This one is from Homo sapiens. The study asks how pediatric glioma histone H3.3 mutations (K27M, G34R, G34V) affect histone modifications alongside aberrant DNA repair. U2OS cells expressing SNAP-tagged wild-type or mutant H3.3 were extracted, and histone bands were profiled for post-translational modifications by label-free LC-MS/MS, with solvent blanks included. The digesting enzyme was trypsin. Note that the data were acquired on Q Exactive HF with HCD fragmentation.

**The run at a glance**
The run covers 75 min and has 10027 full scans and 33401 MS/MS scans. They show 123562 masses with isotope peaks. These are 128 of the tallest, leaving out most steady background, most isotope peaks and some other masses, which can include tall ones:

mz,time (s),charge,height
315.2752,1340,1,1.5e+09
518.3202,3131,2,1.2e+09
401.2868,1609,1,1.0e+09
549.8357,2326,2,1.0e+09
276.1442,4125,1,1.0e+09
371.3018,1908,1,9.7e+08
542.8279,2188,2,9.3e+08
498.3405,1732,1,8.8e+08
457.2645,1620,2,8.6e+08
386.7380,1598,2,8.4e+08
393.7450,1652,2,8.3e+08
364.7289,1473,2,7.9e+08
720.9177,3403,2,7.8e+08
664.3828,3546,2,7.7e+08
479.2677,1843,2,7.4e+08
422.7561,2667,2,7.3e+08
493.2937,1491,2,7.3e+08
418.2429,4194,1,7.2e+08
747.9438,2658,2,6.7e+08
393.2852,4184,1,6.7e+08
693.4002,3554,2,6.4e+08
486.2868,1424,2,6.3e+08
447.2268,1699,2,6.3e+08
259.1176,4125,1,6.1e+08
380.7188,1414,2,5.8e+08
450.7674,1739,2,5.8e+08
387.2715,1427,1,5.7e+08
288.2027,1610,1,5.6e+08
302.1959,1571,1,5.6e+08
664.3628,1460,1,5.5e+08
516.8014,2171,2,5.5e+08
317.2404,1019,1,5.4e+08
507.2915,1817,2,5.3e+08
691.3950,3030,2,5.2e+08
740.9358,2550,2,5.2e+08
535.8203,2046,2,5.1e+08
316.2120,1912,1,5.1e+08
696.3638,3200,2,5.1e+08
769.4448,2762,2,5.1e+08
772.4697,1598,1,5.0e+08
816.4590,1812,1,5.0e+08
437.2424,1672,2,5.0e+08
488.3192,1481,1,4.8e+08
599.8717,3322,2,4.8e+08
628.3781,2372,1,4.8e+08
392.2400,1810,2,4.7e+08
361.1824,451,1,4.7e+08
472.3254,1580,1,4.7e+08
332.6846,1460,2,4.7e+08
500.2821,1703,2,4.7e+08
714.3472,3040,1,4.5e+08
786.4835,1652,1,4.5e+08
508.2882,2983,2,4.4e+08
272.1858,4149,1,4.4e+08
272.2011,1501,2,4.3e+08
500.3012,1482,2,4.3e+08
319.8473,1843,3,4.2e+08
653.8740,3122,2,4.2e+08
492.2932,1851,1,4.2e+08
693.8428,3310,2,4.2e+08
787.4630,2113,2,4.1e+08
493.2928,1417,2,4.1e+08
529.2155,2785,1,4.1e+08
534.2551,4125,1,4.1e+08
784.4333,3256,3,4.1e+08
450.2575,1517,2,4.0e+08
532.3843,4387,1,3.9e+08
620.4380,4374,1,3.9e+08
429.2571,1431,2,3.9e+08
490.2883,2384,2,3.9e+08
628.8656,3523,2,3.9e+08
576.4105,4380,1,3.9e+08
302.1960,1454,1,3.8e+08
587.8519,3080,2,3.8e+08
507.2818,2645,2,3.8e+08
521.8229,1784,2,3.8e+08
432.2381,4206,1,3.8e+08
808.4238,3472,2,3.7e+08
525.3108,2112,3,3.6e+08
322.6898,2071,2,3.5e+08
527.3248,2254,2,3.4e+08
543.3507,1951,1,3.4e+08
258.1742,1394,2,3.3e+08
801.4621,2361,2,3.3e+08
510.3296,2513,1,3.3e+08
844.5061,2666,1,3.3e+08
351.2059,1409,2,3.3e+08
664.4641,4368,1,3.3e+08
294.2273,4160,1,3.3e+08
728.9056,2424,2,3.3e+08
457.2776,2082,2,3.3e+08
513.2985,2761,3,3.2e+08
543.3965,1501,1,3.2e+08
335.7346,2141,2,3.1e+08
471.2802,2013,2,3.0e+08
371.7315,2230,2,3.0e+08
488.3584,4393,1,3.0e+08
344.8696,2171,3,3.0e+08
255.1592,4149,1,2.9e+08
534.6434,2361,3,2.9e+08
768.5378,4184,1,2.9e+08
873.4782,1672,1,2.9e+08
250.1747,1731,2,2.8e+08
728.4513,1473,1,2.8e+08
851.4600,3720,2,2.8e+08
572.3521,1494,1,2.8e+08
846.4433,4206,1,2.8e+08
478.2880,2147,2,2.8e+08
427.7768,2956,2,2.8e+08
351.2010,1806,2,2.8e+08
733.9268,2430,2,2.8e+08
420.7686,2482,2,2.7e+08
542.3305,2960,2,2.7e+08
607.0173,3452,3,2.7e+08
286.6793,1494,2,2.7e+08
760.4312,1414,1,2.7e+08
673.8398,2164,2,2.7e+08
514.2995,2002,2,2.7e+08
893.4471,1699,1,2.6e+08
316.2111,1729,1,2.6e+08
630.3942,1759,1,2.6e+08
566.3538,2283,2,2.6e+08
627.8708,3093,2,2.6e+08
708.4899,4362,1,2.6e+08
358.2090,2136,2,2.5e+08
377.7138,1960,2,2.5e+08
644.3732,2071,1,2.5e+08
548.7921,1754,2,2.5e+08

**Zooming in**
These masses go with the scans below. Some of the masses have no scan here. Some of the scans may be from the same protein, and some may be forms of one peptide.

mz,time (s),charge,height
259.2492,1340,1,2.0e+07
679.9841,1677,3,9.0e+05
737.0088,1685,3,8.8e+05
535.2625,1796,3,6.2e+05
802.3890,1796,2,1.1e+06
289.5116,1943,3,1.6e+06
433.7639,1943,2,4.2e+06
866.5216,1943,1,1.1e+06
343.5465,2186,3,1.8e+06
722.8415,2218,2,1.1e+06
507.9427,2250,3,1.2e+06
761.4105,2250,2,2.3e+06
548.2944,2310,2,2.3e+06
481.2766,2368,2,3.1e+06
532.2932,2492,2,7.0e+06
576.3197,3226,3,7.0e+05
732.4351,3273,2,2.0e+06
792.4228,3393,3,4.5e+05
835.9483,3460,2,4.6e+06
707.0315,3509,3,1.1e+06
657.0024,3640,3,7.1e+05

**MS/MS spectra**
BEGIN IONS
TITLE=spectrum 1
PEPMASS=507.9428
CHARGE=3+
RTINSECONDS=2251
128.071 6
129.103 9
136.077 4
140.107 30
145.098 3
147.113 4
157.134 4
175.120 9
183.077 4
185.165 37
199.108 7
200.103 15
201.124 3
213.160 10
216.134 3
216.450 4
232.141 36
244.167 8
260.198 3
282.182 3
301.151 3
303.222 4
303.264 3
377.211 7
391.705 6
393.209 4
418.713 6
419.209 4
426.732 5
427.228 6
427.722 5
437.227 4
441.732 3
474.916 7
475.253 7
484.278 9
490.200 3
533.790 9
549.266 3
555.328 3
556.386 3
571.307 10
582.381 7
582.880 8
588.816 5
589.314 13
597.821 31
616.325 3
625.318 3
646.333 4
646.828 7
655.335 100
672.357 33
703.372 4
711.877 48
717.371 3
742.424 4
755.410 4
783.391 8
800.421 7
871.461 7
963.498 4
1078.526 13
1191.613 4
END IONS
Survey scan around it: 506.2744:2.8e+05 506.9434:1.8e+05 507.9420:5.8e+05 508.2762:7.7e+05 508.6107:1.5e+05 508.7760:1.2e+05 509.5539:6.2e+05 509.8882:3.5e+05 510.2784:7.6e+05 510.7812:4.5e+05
Fragment ions: 175.12 is y1 +R, 232.14 is y2 +G, 377.21 is y6++, 441.73 is y7++ +E, 533.79 is y8++ +K(prop), 597.82 is y9++ +Q, 655.34 is y10++ +D, 437.23 is y10+++, 711.88 is y11++ +L, 213.16 is b2 +VL, 588.82 is y9-H2O++, 589.31 is y9-NH3++, 646.33 is y10-H2O++, 646.83 is y10-NH3++, 185.17 is a2
Hits:
* VLDQK(prop)EHRLDGR [0.90]
From: Isoform 3 of Heterogeneous nuclear ribonucleoprotein A/B (HNRNPAB, Q99729-3) (or a close relative)

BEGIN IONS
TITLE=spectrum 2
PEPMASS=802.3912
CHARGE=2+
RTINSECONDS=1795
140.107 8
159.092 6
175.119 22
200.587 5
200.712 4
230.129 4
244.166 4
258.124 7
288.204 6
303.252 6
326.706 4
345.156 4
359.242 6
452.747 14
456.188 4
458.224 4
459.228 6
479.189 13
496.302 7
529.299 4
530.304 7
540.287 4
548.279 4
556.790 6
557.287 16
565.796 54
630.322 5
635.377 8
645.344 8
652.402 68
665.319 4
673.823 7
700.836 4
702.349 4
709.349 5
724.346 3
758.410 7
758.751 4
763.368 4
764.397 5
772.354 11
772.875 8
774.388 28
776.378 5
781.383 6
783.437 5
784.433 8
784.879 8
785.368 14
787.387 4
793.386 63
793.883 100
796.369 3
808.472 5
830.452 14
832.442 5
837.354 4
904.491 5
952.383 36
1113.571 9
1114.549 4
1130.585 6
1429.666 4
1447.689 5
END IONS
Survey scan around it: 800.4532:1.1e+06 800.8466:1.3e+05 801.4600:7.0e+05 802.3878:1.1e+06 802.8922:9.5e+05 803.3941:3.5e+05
Fragment ions: 175.12 is y1 +R, 359.24 is y2 +K(prop), 652.40 is y4 +HR, 904.49 is y6 +HD, 452.75 is y6++, 1130.59 is y8 +PE, 565.80 is y8++, 630.32 is y9++ +E, 709.35 is y11++ +AS, 258.12 is b2 +WA, 345.16 is b3 +S, 837.35 is b7, 952.38 is b8 +D, 1429.67 is b11 +HRK(prop), 635.38 is y4-NH3, 556.79 is y8-H2O++, 557.29 is y8-NH3++, 665.32 is y10-NH3++, 700.84 is y11-NH3++, 456.19 is b4-H2O, 230.13 is a2, 793.39 is precursor-H2O++, 793.88 is precursor-NH3++, 479.19 is int(PEHD), 772.35 is int(PEHDHR), 159.09 is Imm-W
Hits:
* WASEPEHDHRK(prop)R [0.90]
From: Cytochrome c1, heme protein, mitochondrial (CYC1, P08574)

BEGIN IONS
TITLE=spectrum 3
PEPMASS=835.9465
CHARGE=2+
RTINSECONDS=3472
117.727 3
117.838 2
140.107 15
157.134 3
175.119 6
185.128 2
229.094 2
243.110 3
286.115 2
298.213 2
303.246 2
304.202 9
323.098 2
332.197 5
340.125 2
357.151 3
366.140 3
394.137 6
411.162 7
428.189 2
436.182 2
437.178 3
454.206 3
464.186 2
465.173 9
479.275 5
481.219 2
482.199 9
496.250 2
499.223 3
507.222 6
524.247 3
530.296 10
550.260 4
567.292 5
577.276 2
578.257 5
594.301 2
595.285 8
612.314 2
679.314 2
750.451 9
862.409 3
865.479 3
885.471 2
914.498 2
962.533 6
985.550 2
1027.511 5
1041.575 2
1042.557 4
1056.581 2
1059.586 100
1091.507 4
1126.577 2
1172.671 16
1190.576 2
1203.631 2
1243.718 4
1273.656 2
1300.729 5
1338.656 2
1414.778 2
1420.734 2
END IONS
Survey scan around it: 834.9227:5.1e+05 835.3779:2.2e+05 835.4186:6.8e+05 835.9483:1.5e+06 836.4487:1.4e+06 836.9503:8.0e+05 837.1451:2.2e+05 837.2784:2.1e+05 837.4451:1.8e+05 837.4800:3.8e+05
Fragment ions: 175.12 is y1 +R, 750.45 is y6, 865.48 is y7 +D, 962.53 is y8 +P, 1059.59 is y9 +P, 530.30 is y9++, 1172.67 is y10 +L, 1243.72 is y11 +A, 1300.73 is y12 +G, 1414.78 is y13 +N, 428.19 is b5, 499.22 is b6 +A, 612.31 is b7 +L, 1041.58 is y9-H2O, 1042.56 is y9-NH3, 411.16 is b5-NH3, 481.22 is b6-H2O, 482.20 is b6-NH3, 594.30 is b7-H2O, 595.29 is b7-NH3, 157.13 is int(AL-CO), 185.13 is int(AL), 229.09 is int(NN), 243.11 is int(NGA), 286.12 is int(NNG), 357.15 is int(ANNG)
Hits:
* AANNGALPPDLSYIVR [0.99]
From: Cytochrome c1, heme protein, mitochondrial (CYC1, P08574)

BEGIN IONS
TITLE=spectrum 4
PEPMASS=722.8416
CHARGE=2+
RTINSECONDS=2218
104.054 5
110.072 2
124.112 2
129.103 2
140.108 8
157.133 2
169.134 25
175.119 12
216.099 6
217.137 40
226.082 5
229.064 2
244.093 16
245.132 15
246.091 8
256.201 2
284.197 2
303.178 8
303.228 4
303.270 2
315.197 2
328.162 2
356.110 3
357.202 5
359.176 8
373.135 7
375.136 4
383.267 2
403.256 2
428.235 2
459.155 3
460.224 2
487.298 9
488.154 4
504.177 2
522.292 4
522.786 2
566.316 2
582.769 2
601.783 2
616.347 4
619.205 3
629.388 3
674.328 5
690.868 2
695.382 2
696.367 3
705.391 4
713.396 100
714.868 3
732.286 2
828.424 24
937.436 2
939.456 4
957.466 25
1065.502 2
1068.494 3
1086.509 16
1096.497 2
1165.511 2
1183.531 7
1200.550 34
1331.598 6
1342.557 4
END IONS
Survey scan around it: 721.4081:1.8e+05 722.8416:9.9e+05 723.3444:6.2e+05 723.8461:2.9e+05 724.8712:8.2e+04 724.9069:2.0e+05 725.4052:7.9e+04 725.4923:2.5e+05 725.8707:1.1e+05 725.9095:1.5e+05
Fragment ions: 175.12 is y1 +R, 303.18 is y2 +Q, 487.30 is y3 +K(prop), 616.35 is y4 +E, 713.40 is y5 +P, 357.20 is y5++, 828.42 is y6 +D, 957.47 is y7 +E, 1086.51 is y8 +E, 1200.55 is y9 +N, 1331.60 is y10 +M, 245.13 is b2 +IM, 359.18 is b3 +N, 732.29 is b6 +EED, 695.38 is y5-H2O, 696.37 is y5-NH3, 939.46 is y7-H2O, 1068.49 is y8-H2O, 1183.53 is y9-NH3, 217.14 is a2, 216.10 is int(NE-CO), 226.08 is int(NE-H2O), 244.09 is int(NE), 246.09 is int(MN), 373.14 is int(NEE), 375.14 is int(MNE), 504.18 is int(MNEE), 104.05 is Imm-M
Hits:
* IMNEEDPEK(prop)QR [0.90]
From: PAT complex subunit CCDC47 (CCDC47, Q96A33)

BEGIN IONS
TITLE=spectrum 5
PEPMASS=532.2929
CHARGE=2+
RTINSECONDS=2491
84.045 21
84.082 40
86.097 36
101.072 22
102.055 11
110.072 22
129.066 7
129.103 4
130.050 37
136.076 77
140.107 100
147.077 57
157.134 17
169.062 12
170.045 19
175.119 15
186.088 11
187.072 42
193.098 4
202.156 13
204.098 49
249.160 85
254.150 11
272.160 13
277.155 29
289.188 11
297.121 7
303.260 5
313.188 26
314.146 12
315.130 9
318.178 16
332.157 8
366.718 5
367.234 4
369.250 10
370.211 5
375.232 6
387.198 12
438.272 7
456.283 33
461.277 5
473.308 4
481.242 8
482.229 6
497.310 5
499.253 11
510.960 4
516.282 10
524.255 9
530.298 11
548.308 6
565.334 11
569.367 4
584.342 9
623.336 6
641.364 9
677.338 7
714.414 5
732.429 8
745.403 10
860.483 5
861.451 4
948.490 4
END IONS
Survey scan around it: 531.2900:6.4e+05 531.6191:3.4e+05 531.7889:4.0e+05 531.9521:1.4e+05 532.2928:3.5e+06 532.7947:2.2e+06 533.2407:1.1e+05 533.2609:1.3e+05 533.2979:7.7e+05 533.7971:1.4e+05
Fragment ions: 147.08 is y1 +Q, 204.10 is y2 +G, 332.16 is y3 +Q, 516.28 is y4 +K(prop), 277.16 is b2 +YL, 548.31 is b4 +SK(prop), 732.43 is b5 +K(prop), 366.72 is b5++, 860.48 is b6 +Q, 129.07 is y1-H2O, 130.05 is y1-NH3, 186.09 is y2-H2O, 187.07 is y2-NH3, 314.15 is y3-H2O, 315.13 is y3-NH3, 499.25 is y4-NH3, 530.30 is b4-H2O, 714.41 is b5-H2O, 249.16 is a2, 254.15 is int(SK(prop)-H2O), 272.16 is int(SK(prop)), 313.19 is int(K(prop)Q), 369.25 is int(K(prop)K(prop)), 370.21 is int(K(prop)QG), 438.27 is int(SK(prop)K(prop)-H2O), 456.28 is int(SK(prop)K(prop)), 497.31 is int(K(prop)K(prop)Q), 569.37 is int(LSK(prop)K(prop)), 584.34 is int(SK(prop)K(prop)Q), 84.05 is Imm-Q-NH3, 86.10 is Imm-L/I, 101.07 is Imm-Q, 136.08 is Imm-Y
Hits:
* YLSK(prop)K(prop)QGQ [0.90]
From: Ubiquitin-like domain-containing CTD phosphatase 1 (UBLCP1, Q8WVY7)

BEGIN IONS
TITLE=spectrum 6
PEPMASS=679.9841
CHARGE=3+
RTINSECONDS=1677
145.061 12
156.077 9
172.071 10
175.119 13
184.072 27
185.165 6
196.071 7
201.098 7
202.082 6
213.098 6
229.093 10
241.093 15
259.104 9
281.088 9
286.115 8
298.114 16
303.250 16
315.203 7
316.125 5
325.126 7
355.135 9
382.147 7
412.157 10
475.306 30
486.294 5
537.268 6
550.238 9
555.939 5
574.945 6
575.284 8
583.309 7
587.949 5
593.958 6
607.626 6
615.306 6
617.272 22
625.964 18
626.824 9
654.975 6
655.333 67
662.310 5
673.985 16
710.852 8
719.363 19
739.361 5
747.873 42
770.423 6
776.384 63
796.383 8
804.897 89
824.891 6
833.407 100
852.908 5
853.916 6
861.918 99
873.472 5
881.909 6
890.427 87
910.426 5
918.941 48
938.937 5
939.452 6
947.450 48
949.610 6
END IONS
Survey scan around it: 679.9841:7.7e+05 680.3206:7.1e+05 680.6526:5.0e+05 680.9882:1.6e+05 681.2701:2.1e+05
Fragment ions: 175.12 is y1 +R, 583.31 is y9++, 626.82 is y10++ +S, 655.33 is y11++ +G, 719.36 is y12++ +Q, 747.87 is y13++ +G, 776.38 is y14++ +G, 804.90 is y15++ +G, 833.41 is y16++ +G, 861.92 is y17++ +G, 890.43 is y18++ +G, 918.94 is y19++ +G, 947.45 is y20++ +G, 145.06 is b2 +GS, 202.08 is b3 +G, 259.10 is b4 +G, 316.13 is b5 +G, 770.42 is y6-NH3, 710.85 is y12-NH3++, 739.36 is y13-NH3++, 796.38 is y15-NH3++, 824.89 is y16-NH3++, 852.91 is y17-H2O++, 881.91 is y18-NH3++, 910.43 is y19-NH3++, 938.94 is y20-NH3++, 184.07 is b3-H2O, 241.09 is b4-H2O, 298.11 is b5-H2O, 355.14 is b6-H2O, 412.16 is b7-H2O, 673.99 is precursor-H2O+++, 172.07 is int(GGG), 229.09 is int(GGGG)
Hits:
* GSGGGGGGGGQGSTNYGK(prop)SQRR [0.85]
* other [0.15]
From: Isoform 3 of Heterogeneous nuclear ribonucleoprotein A/B (HNRNPAB, Q99729-3)

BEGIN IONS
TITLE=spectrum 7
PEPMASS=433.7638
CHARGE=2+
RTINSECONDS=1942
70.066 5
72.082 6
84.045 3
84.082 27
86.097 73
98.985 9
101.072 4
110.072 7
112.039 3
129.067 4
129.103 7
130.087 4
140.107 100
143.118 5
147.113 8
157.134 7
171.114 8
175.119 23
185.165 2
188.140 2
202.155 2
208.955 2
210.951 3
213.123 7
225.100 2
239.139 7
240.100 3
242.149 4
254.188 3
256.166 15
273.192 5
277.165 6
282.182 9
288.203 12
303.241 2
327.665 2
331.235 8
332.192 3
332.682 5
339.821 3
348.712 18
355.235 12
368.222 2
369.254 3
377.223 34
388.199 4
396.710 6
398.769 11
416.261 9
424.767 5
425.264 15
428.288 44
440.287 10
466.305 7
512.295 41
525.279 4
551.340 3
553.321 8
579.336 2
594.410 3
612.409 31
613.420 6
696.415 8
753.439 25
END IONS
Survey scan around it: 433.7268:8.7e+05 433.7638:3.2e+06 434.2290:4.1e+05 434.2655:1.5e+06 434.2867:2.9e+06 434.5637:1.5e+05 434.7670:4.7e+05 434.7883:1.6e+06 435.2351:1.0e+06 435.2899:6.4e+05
Fragment ions: 175.12 is y1 +R, 288.20 is y2 +I, 425.26 is y3 +H, 512.30 is y4 +S, 696.42 is y5 +K(prop), 348.71 is y5++, 753.44 is y6 +G, 377.22 is y6++, 171.11 is b2 +LG, 355.24 is b3 +K(prop), 368.22 is y6-H2O++, 213.12 is b4-NH3++, 143.12 is a2, 225.10 is int(SH), 242.15 is int(GK(prop)), 86.10 is Imm-L/I, 110.07 is Imm-H
Hits:
* LGK(prop)SHIR [0.85]
* LGK(prop)SHLR [0.05]
I/L variants: identical fragment masses.
From: ATP-dependent RNA helicase DDX1 (DDX1, Q92499) (or a close relative)

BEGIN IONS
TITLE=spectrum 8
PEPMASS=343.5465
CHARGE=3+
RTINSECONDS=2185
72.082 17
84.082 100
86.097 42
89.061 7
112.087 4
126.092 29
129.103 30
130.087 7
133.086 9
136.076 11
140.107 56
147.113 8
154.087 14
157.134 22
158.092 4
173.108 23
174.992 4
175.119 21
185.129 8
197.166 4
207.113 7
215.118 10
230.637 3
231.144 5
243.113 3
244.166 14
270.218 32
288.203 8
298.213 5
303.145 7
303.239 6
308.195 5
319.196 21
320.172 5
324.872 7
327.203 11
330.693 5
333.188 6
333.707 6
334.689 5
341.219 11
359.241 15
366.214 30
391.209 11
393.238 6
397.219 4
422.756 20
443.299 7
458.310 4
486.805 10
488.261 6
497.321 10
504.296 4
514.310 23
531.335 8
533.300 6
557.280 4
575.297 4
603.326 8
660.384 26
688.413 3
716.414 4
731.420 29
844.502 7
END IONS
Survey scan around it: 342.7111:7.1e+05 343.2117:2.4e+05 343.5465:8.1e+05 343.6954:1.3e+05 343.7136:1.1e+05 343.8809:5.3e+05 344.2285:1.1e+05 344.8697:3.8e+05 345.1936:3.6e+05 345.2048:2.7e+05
Fragment ions: 147.11 is y1 +K, 244.17 is y2 +P, 341.22 is y3 +P, 497.32 is y4 +R, 660.38 is y5 +Y, 330.69 is y5++, 731.42 is y6 +A, 366.21 is y6++, 844.50 is y7 +L, 422.76 is y7++, 298.21 is b2 +K(prop)L, 185.13 is b3++ +A, 688.41 is b5 +YR, 393.24 is b6++ +P, 129.10 is y1-H2O, 130.09 is y1-NH3, 157.13 is a1, 270.22 is a2, 391.21 is int(AYR), 488.26 is int(AYRP), 504.30 is int(LAYR), 84.08 is Imm-K-NH3, 86.10 is Imm-L/I, 112.09 is Imm-R-NH3, 136.08 is Imm-Y
Hits:
* K(prop)LAYRPPK [0.60]
* (prop)-KLAYRPPK [0.30]
The site of the modification is ambiguous.
From: Cytochrome c1, heme protein, mitochondrial (CYC1, P08574)

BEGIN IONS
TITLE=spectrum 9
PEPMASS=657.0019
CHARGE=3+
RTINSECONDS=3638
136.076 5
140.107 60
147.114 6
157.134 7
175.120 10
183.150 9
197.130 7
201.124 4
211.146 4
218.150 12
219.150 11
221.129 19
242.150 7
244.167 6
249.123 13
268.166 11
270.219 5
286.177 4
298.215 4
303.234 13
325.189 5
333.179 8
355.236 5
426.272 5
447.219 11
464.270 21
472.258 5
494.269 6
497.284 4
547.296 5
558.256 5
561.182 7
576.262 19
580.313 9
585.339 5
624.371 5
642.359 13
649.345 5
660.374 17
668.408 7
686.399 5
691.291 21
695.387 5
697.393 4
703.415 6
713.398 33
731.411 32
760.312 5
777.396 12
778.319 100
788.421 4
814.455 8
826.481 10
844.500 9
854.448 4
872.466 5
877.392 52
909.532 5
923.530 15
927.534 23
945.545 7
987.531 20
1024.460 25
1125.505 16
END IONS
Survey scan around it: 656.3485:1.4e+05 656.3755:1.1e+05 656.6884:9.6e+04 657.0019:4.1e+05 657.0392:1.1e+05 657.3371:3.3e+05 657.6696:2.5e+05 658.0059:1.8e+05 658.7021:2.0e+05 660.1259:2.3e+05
Fragment ions: 147.11 is y1 +K, 218.15 is y2 +A, 333.18 is y3 +D, 447.22 is y4 +N, 576.26 is y5 +E, 691.29 is y6 +D, 778.32 is y7 +S, 877.39 is y8 +V, 1024.46 is y9 +F, 1125.51 is y10 +T, 547.30 is b5, 660.37 is b6 +L, 731.41 is b7 +A, 844.50 is b8 +I, 945.55 is b9 +T, 201.12 is y2-NH3, 558.26 is y5-H2O, 760.31 is y7-H2O, 472.26 is b4-H2O, 642.36 is b6-H2O, 713.40 is b7-H2O, 826.48 is b8-H2O, 927.53 is b9-H2O, 464.27 is b9-H2O++, 703.42 is a7, 221.13 is int(TF-CO), 242.15 is int(K(prop)G), 249.12 is int(TF), 268.17 is int(TK(prop)-H2O), 286.18 is int(TK(prop)), 298.22 is int(LAI), 355.24 is int(K(prop)GL), 426.27 is int(K(prop)GLA)
Hits:
* FGTK(prop)GLAITFVSDENDAK [0.85]
* other [0.15]
From: Spliceosome RNA helicase DDX39B (DDX39B, Q13838) (or a close relative)

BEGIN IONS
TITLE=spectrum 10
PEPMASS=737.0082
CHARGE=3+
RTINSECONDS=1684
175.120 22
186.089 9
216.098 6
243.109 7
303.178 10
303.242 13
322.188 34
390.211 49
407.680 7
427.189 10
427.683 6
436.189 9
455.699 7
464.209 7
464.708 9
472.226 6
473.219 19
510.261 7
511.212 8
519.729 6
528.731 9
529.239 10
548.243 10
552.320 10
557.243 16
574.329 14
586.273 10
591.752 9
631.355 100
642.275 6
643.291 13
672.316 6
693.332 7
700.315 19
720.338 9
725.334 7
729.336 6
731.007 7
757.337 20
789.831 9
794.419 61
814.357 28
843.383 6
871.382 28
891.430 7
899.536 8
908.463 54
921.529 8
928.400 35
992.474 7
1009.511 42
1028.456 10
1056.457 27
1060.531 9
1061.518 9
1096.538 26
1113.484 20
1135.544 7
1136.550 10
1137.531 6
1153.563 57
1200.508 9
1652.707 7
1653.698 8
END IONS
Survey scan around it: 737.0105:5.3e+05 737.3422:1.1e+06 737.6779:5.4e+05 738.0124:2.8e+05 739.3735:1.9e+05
Fragment ions: 175.12 is y1 +R, 303.18 is y2 +Q, 390.21 is y3 +S, 574.33 is y4 +K(prop), 631.36 is y5 +G, 794.42 is y6 +Y, 908.46 is y7 +N, 1009.51 is y8 +T, 1096.54 is y9 +S, 1153.56 is y10 +G, 472.23 is b5, 586.27 is b7 +GG, 643.29 is b8 +G, 700.32 is b9 +G, 757.34 is b10 +G, 814.36 is b11 +G, 407.68 is b11++, 871.38 is b12 +G, 436.19 is b12++, 928.40 is b13 +G, 464.71 is b13++, 1056.46 is b14 +Q, 528.73 is b14++, 1113.48 is b15 +G, 557.24 is b15++, 1200.51 is b16 +S, 789.83 is b19++ +TNY, 891.43 is y7-NH3, 992.47 is y8-NH3, 1135.54 is y10-H2O, 1136.55 is y10-NH3, 427.19 is b12-H2O++, 427.68 is b12-NH3++, 455.70 is b13-H2O++, 519.73 is b14-H2O++, 548.24 is b15-H2O++, 591.75 is b16-H2O++, 642.28 is b17-H2O++, 672.32 is a9, 729.34 is a10, 843.38 is a12, 731.01 is precursor-H2O+++, 186.09 is int(GQ), 216.10 is int(TN), 243.11 is int(GGQ)
Hits:
* GNRGSGGGGGGGGQGSTNYGK(prop)SQR [0.90]
From: Isoform 3 of Heterogeneous nuclear ribonucleoprotein A/B (HNRNPAB, Q99729-3)

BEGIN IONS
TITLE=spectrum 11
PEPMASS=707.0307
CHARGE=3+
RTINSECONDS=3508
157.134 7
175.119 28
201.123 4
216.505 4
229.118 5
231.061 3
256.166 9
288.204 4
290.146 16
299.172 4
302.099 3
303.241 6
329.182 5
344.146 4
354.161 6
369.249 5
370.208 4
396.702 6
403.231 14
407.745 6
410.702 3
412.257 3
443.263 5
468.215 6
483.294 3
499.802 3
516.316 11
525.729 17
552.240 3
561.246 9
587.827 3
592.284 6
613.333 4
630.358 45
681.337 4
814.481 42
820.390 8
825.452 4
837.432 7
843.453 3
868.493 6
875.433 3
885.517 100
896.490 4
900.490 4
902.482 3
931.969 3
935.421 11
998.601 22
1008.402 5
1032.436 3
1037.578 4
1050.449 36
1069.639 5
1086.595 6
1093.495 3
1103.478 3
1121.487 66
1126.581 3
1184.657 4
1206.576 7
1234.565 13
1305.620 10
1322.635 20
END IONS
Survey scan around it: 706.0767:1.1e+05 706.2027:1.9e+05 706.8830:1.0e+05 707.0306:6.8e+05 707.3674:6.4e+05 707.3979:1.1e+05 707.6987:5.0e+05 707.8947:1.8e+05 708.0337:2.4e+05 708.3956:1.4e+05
Fragment ions: 175.12 is y1 +R, 290.15 is y2 +D, 403.23 is y3 +I, 516.32 is y4 +L, 630.36 is y5 +N, 814.48 is y6 +K(prop), 407.75 is y6++, 885.52 is y7 +A, 443.26 is y7++, 998.60 is y8 +I, 499.80 is y8++, 1069.64 is y9 +A, 1184.66 is y10 +D, 592.28 is b5, 354.16 is b6++ +D, 820.39 is b7 +I, 410.70 is b7++, 935.42 is b8 +D, 468.22 is b8++, 1050.45 is b9 +D, 525.73 is b9++, 1121.49 is b10 +A, 561.25 is b10++, 1234.57 is b11 +I, 1305.62 is b12 +A, 613.33 is y5-NH3, 868.49 is y7-NH3, 837.43 is y14-NH3++, 1032.44 is b9-H2O, 1103.48 is b10-H2O, 552.24 is b10-H2O++, 1093.50 is a10, 1206.58 is a11, 201.12 is int(DI-CO), 229.12 is int(DI), 231.06 is int(DD), 256.17 is int(AK(prop)), 299.17 is int(K(prop)N), 302.10 is int(DDA), 344.15 is int(DID), 369.25 is int(IAK(prop)), 370.21 is int(AK(prop)N), 412.26 is int(K(prop)NL), 483.29 is int(IAK(prop)N)
Hits:
* SGRQYDIDDAIAK(prop)NLIDR [0.90]
From: Plectin (PLEC, Q15149)

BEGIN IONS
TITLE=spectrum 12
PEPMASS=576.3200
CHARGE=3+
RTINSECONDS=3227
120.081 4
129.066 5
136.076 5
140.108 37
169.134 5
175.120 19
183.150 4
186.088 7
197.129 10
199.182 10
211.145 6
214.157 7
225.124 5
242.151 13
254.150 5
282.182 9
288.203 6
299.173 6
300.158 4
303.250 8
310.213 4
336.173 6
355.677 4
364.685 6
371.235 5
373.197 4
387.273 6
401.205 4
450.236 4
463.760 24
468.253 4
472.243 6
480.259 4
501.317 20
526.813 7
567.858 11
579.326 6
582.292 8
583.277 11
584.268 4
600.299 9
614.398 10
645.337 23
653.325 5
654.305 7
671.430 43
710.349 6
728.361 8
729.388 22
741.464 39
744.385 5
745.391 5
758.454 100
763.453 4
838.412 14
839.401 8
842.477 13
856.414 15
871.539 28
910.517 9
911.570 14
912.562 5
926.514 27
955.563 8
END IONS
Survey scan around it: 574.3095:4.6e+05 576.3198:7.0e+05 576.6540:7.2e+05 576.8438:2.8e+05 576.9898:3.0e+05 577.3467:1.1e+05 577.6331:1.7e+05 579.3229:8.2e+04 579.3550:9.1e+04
Fragment ions: 175.12 is y1 +R, 288.20 is y2 +L, 387.27 is y3 +V, 501.32 is y4 +N, 614.40 is y5 +L, 671.43 is y6 +G, 758.45 is y7 +S, 871.54 is y8 +I, 600.30 is b5, 336.17 is b6++ +A, 728.36 is b7 +G, 364.69 is b7++, 856.41 is b8 +Q, 468.25 is b4-NH3, 582.29 is b5-H2O, 583.28 is b5-NH3, 653.33 is b6-H2O, 654.31 is b6-NH3, 710.35 is b7-H2O, 355.68 is b7-H2O++, 838.41 is b8-H2O, 839.40 is b8-NH3, 129.07 is int(AG), 186.09 is int(GQ), 214.16 is int(QI-CO), 242.15 is int(QI), 299.17 is int(GQI), 300.16 is int(K(prop)D), 401.21 is int(TK(prop)D), 472.24 is int(ATK(prop)D)
Hits:
* QATK(prop)DAGQISGLNVLR [0.70]
* other [0.30]
From: Stress-70 protein, mitochondrial (HSPA9, P38646), if the peptide is right

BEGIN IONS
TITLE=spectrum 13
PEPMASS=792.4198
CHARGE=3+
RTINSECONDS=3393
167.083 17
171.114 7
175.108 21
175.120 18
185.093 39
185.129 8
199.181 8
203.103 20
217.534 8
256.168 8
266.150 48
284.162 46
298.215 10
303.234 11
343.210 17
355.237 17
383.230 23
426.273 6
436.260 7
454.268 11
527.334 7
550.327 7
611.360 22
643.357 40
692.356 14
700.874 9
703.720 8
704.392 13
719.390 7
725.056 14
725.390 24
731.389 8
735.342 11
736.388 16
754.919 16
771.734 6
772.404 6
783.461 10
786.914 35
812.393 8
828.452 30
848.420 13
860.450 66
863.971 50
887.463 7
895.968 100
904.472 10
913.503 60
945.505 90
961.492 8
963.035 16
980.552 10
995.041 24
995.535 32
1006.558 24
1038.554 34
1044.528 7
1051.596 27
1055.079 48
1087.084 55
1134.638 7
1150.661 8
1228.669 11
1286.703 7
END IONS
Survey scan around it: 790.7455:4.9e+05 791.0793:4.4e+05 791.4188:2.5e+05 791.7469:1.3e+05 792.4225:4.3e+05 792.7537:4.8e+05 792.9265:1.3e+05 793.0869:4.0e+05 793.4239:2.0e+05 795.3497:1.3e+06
Fragment ions: 175.12 is y1 +R, 527.33 is y4 +PAK(prop), 731.39 is y6 +GM(ox), 550.33 is y9++ +RLV, 643.36 is y11++ +GE, 700.87 is y12++ +D, 736.39 is y13++ +A, 786.91 is y14++ +T, 860.45 is y15++ +F, 895.97 is y16++ +A, 945.51 is y17++ +V, 995.04 is y18++ +V, 1038.55 is y19++ +S, 1087.08 is y20++ +P, 725.06 is y20+++, 203.10 is b2 +TT, 904.47 is b9, 611.36 is y11-CH4SO++, 692.36 is y12-NH3++, 704.39 is y13-CH4SO++, 754.92 is y14-CH4SO++, 828.45 is y15-CH4SO++, 863.97 is y16-CH4SO++, 887.46 is y16-NH3++, 913.50 is y17-CH4SO++, 963.04 is y18-CH4SO++, 1006.56 is y19-CH4SO++, 1055.08 is y20-CH4SO++, 185.09 is b2-H2O, 175.11 is a2, 171.11 is int(VA), 256.17 is int(AK(prop)), 266.15 is int(PSV-H2O), 284.16 is int(PSV), 383.23 is int(PSVV), 454.27 is int(PSVVA), 725.39 is y20+++ 13C, 995.54 is y18++ 13C
Hits:
* TTPSVVAFTADGERLVGM(ox)PAK(prop)R [0.80]
* other [0.20]
From: Stress-70 protein, mitochondrial (HSPA9, P38646), if the peptide is right

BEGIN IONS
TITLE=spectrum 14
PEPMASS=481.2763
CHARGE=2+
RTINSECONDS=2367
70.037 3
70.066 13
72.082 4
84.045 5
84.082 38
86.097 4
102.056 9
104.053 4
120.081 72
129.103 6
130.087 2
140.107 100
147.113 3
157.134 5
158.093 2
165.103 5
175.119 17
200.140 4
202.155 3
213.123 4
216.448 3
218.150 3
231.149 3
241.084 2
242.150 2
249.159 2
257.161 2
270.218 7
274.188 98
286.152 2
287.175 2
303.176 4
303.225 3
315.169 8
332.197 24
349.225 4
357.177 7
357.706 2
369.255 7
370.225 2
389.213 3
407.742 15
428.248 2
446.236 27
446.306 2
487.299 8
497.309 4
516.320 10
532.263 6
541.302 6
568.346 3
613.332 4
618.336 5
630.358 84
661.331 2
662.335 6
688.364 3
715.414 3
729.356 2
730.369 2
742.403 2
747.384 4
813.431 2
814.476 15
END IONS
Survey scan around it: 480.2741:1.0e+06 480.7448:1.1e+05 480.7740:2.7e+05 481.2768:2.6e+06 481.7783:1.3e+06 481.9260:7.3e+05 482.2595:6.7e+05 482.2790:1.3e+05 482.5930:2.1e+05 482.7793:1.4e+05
Fragment ions: 175.12 is y1 +R, 274.19 is y2 +V, 389.21 is y3 +D, 446.24 is y4 +G, 630.36 is y5 +K(prop), 814.48 is y6 +K(prop), 407.74 is y6++, 332.20 is b2 +FK(prop), 516.32 is b3 +K(prop), 287.18 is b4++ +G, 688.36 is b5 +D, 158.09 is y1-NH3, 257.16 is y2-NH3, 613.33 is y5-NH3, 315.17 is b2-NH3, 242.15 is int(K(prop)G), 357.18 is int(K(prop)GD), 541.30 is int(K(prop)K(prop)GD), 72.08 is Imm-V, 120.08 is Imm-F
Hits:
* FK(prop)K(prop)GDVR [0.90]
From: ATP-dependent RNA helicase DDX1 (DDX1, Q92499)

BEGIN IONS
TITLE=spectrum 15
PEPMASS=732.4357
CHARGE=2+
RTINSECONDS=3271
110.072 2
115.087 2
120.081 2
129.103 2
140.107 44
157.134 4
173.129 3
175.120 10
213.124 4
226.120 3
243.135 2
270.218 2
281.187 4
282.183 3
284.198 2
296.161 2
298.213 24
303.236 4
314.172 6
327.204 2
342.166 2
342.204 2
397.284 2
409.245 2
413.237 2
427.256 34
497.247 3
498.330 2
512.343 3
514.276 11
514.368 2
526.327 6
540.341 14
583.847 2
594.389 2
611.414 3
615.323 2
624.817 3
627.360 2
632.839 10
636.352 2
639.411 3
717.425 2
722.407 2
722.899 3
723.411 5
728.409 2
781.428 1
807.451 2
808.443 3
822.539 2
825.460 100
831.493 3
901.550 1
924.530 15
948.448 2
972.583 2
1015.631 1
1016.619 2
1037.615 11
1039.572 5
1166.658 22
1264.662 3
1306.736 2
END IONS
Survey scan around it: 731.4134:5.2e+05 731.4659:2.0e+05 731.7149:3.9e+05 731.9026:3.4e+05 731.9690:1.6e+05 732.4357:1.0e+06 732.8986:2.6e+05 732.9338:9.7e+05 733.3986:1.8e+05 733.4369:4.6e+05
Fragment ions: 175.12 is y1 +R, 514.28 is y4 +PQN, 627.36 is y5 +L, 728.41 is y6 +T, 825.46 is y7 +P, 413.24 is y7++, 924.53 is y8 +V, 1037.62 is y9 +L, 1166.66 is y10 +E, 298.21 is b2 +LK(prop), 427.26 is b3 +E, 540.34 is b4 +L, 639.41 is b5 +V, 497.25 is y4-NH3, 807.45 is y7-H2O, 281.19 is b2-NH3, 409.25 is b3-H2O, 270.22 is a2, 512.34 is a4, 611.41 is a5, 226.12 is int(PQ), 243.14 is int(EL), 296.16 is int(K(prop)E-H2O), 314.17 is int(K(prop)E), 342.20 is int(ELV), 526.33 is int(K(prop)ELV)
Hits:
* LK(prop)ELVPTLPQNR [0.90]
From: DNA-binding protein inhibitor ID-1 (ID1, P41134)

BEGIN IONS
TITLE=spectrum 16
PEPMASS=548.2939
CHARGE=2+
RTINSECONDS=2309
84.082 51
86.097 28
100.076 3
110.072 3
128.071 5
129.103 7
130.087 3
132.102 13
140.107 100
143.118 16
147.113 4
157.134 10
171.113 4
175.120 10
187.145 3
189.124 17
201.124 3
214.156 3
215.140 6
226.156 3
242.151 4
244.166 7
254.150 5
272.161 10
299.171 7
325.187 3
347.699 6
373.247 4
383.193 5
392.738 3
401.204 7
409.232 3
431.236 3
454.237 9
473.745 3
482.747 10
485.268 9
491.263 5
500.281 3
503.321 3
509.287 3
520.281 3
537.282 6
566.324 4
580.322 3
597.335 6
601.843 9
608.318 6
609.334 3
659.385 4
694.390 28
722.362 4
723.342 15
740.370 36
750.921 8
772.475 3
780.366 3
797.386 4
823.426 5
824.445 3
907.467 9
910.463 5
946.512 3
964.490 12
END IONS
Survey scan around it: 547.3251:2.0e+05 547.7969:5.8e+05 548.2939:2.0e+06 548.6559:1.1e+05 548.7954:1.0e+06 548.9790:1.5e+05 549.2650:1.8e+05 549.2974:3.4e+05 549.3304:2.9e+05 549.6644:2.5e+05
Fragment ions: 132.10 is y1 +L, 189.12 is y2 +G, 373.25 is y3 +K(prop), 272.16 is b2 +K(prop)S, 537.28 is b4 +QH, 608.32 is b5 +A, 723.34 is b6 +D, 907.47 is b7 +K(prop), 454.24 is b7++, 964.49 is b8 +G, 482.75 is b8++, 171.11 is y2-H2O, 254.15 is b2-H2O, 383.19 is b3-NH3, 473.75 is b8-H2O++, 157.13 is a1, 244.17 is a2, 509.29 is a4, 580.32 is a5, 86.10 is Imm-L/I, 110.07 is Imm-H
Hits:
* K(prop)SQHADK(prop)GL [0.80]
* other [0.20]
From: Thioredoxin-related transmembrane protein 4 (TMX4, Q9H1E5), if the peptide is right

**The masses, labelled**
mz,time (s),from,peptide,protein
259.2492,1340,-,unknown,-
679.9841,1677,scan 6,GSGGGGGGGGQGSTNYGK(prop)SQRR,HNRNPAB
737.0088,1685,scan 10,GNRGSGGGGGGGGQGSTNYGK(prop)SQR,HNRNPAB
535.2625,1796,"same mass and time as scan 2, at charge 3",WASEPEHDHRK(prop)R,CYC1
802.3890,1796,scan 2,WASEPEHDHRK(prop)R,CYC1
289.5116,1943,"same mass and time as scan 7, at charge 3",LGK(prop)SHIR,DDX1 (or a close relative)
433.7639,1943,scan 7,LGK(prop)SHIR,DDX1 (or a close relative)
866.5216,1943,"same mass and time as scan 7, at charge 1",LGK(prop)SHIR,DDX1 (or a close relative)
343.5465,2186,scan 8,K(prop)LAYRPPK (site uncertain),CYC1
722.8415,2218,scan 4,IMNEEDPEK(prop)QR,CCDC47
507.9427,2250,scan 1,VLDQK(prop)EHRLDGR,HNRNPAB (or a close relative)
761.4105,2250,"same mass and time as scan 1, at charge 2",VLDQK(prop)EHRLDGR,HNRNPAB (or a close relative)
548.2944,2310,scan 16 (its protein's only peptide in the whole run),K(prop)SQHADK(prop)GL (uncertain),"TMX4, if the peptide is right (rests on one peptide)"
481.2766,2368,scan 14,FK(prop)K(prop)GDVR,DDX1
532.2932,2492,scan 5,YLSK(prop)K(prop)QGQ,UBLCP1
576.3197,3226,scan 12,QATK(prop)DAGQISGLNVLR (uncertain),"HSPA9, if the peptide is right"
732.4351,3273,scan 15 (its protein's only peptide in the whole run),LK(prop)ELVPTLPQNR,ID1 (rests on one peptide)
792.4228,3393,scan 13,TTPSVVAFTADGERLVGM(ox)PAK(prop)R (uncertain),"HSPA9, if the peptide is right"
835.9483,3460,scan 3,AANNGALPPDLSYIVR,CYC1
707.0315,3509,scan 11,SGRQYDIDDAIAK(prop)NLIDR,PLEC
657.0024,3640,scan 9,FGTK(prop)GLAITFVSDENDAK,DDX39B (or a close relative)

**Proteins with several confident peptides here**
- Scans 1, 6 and 10: 3 peptides of Isoform 3 of Heterogeneous nuclear ribonucleoprotein A/B (HNRNPAB, Q99729-3). These scans cover residues 127-138 and 251-275 of its 285 residues. 1 of the peptides could also come from a close relative.
- Scans 2, 3 and 8: 3 peptides of Cytochrome c1, heme protein, mitochondrial (CYC1, P08574). These scans cover residues 187-202, 276-287 and 318-325 of its 325 residues.
- Scans 7 and 14: 2 peptides of ATP-dependent RNA helicase DDX1 (DDX1, Q92499). These scans cover residues 459-465 and 561-567 of its 740 residues. 1 of the peptides could also come from a close relative.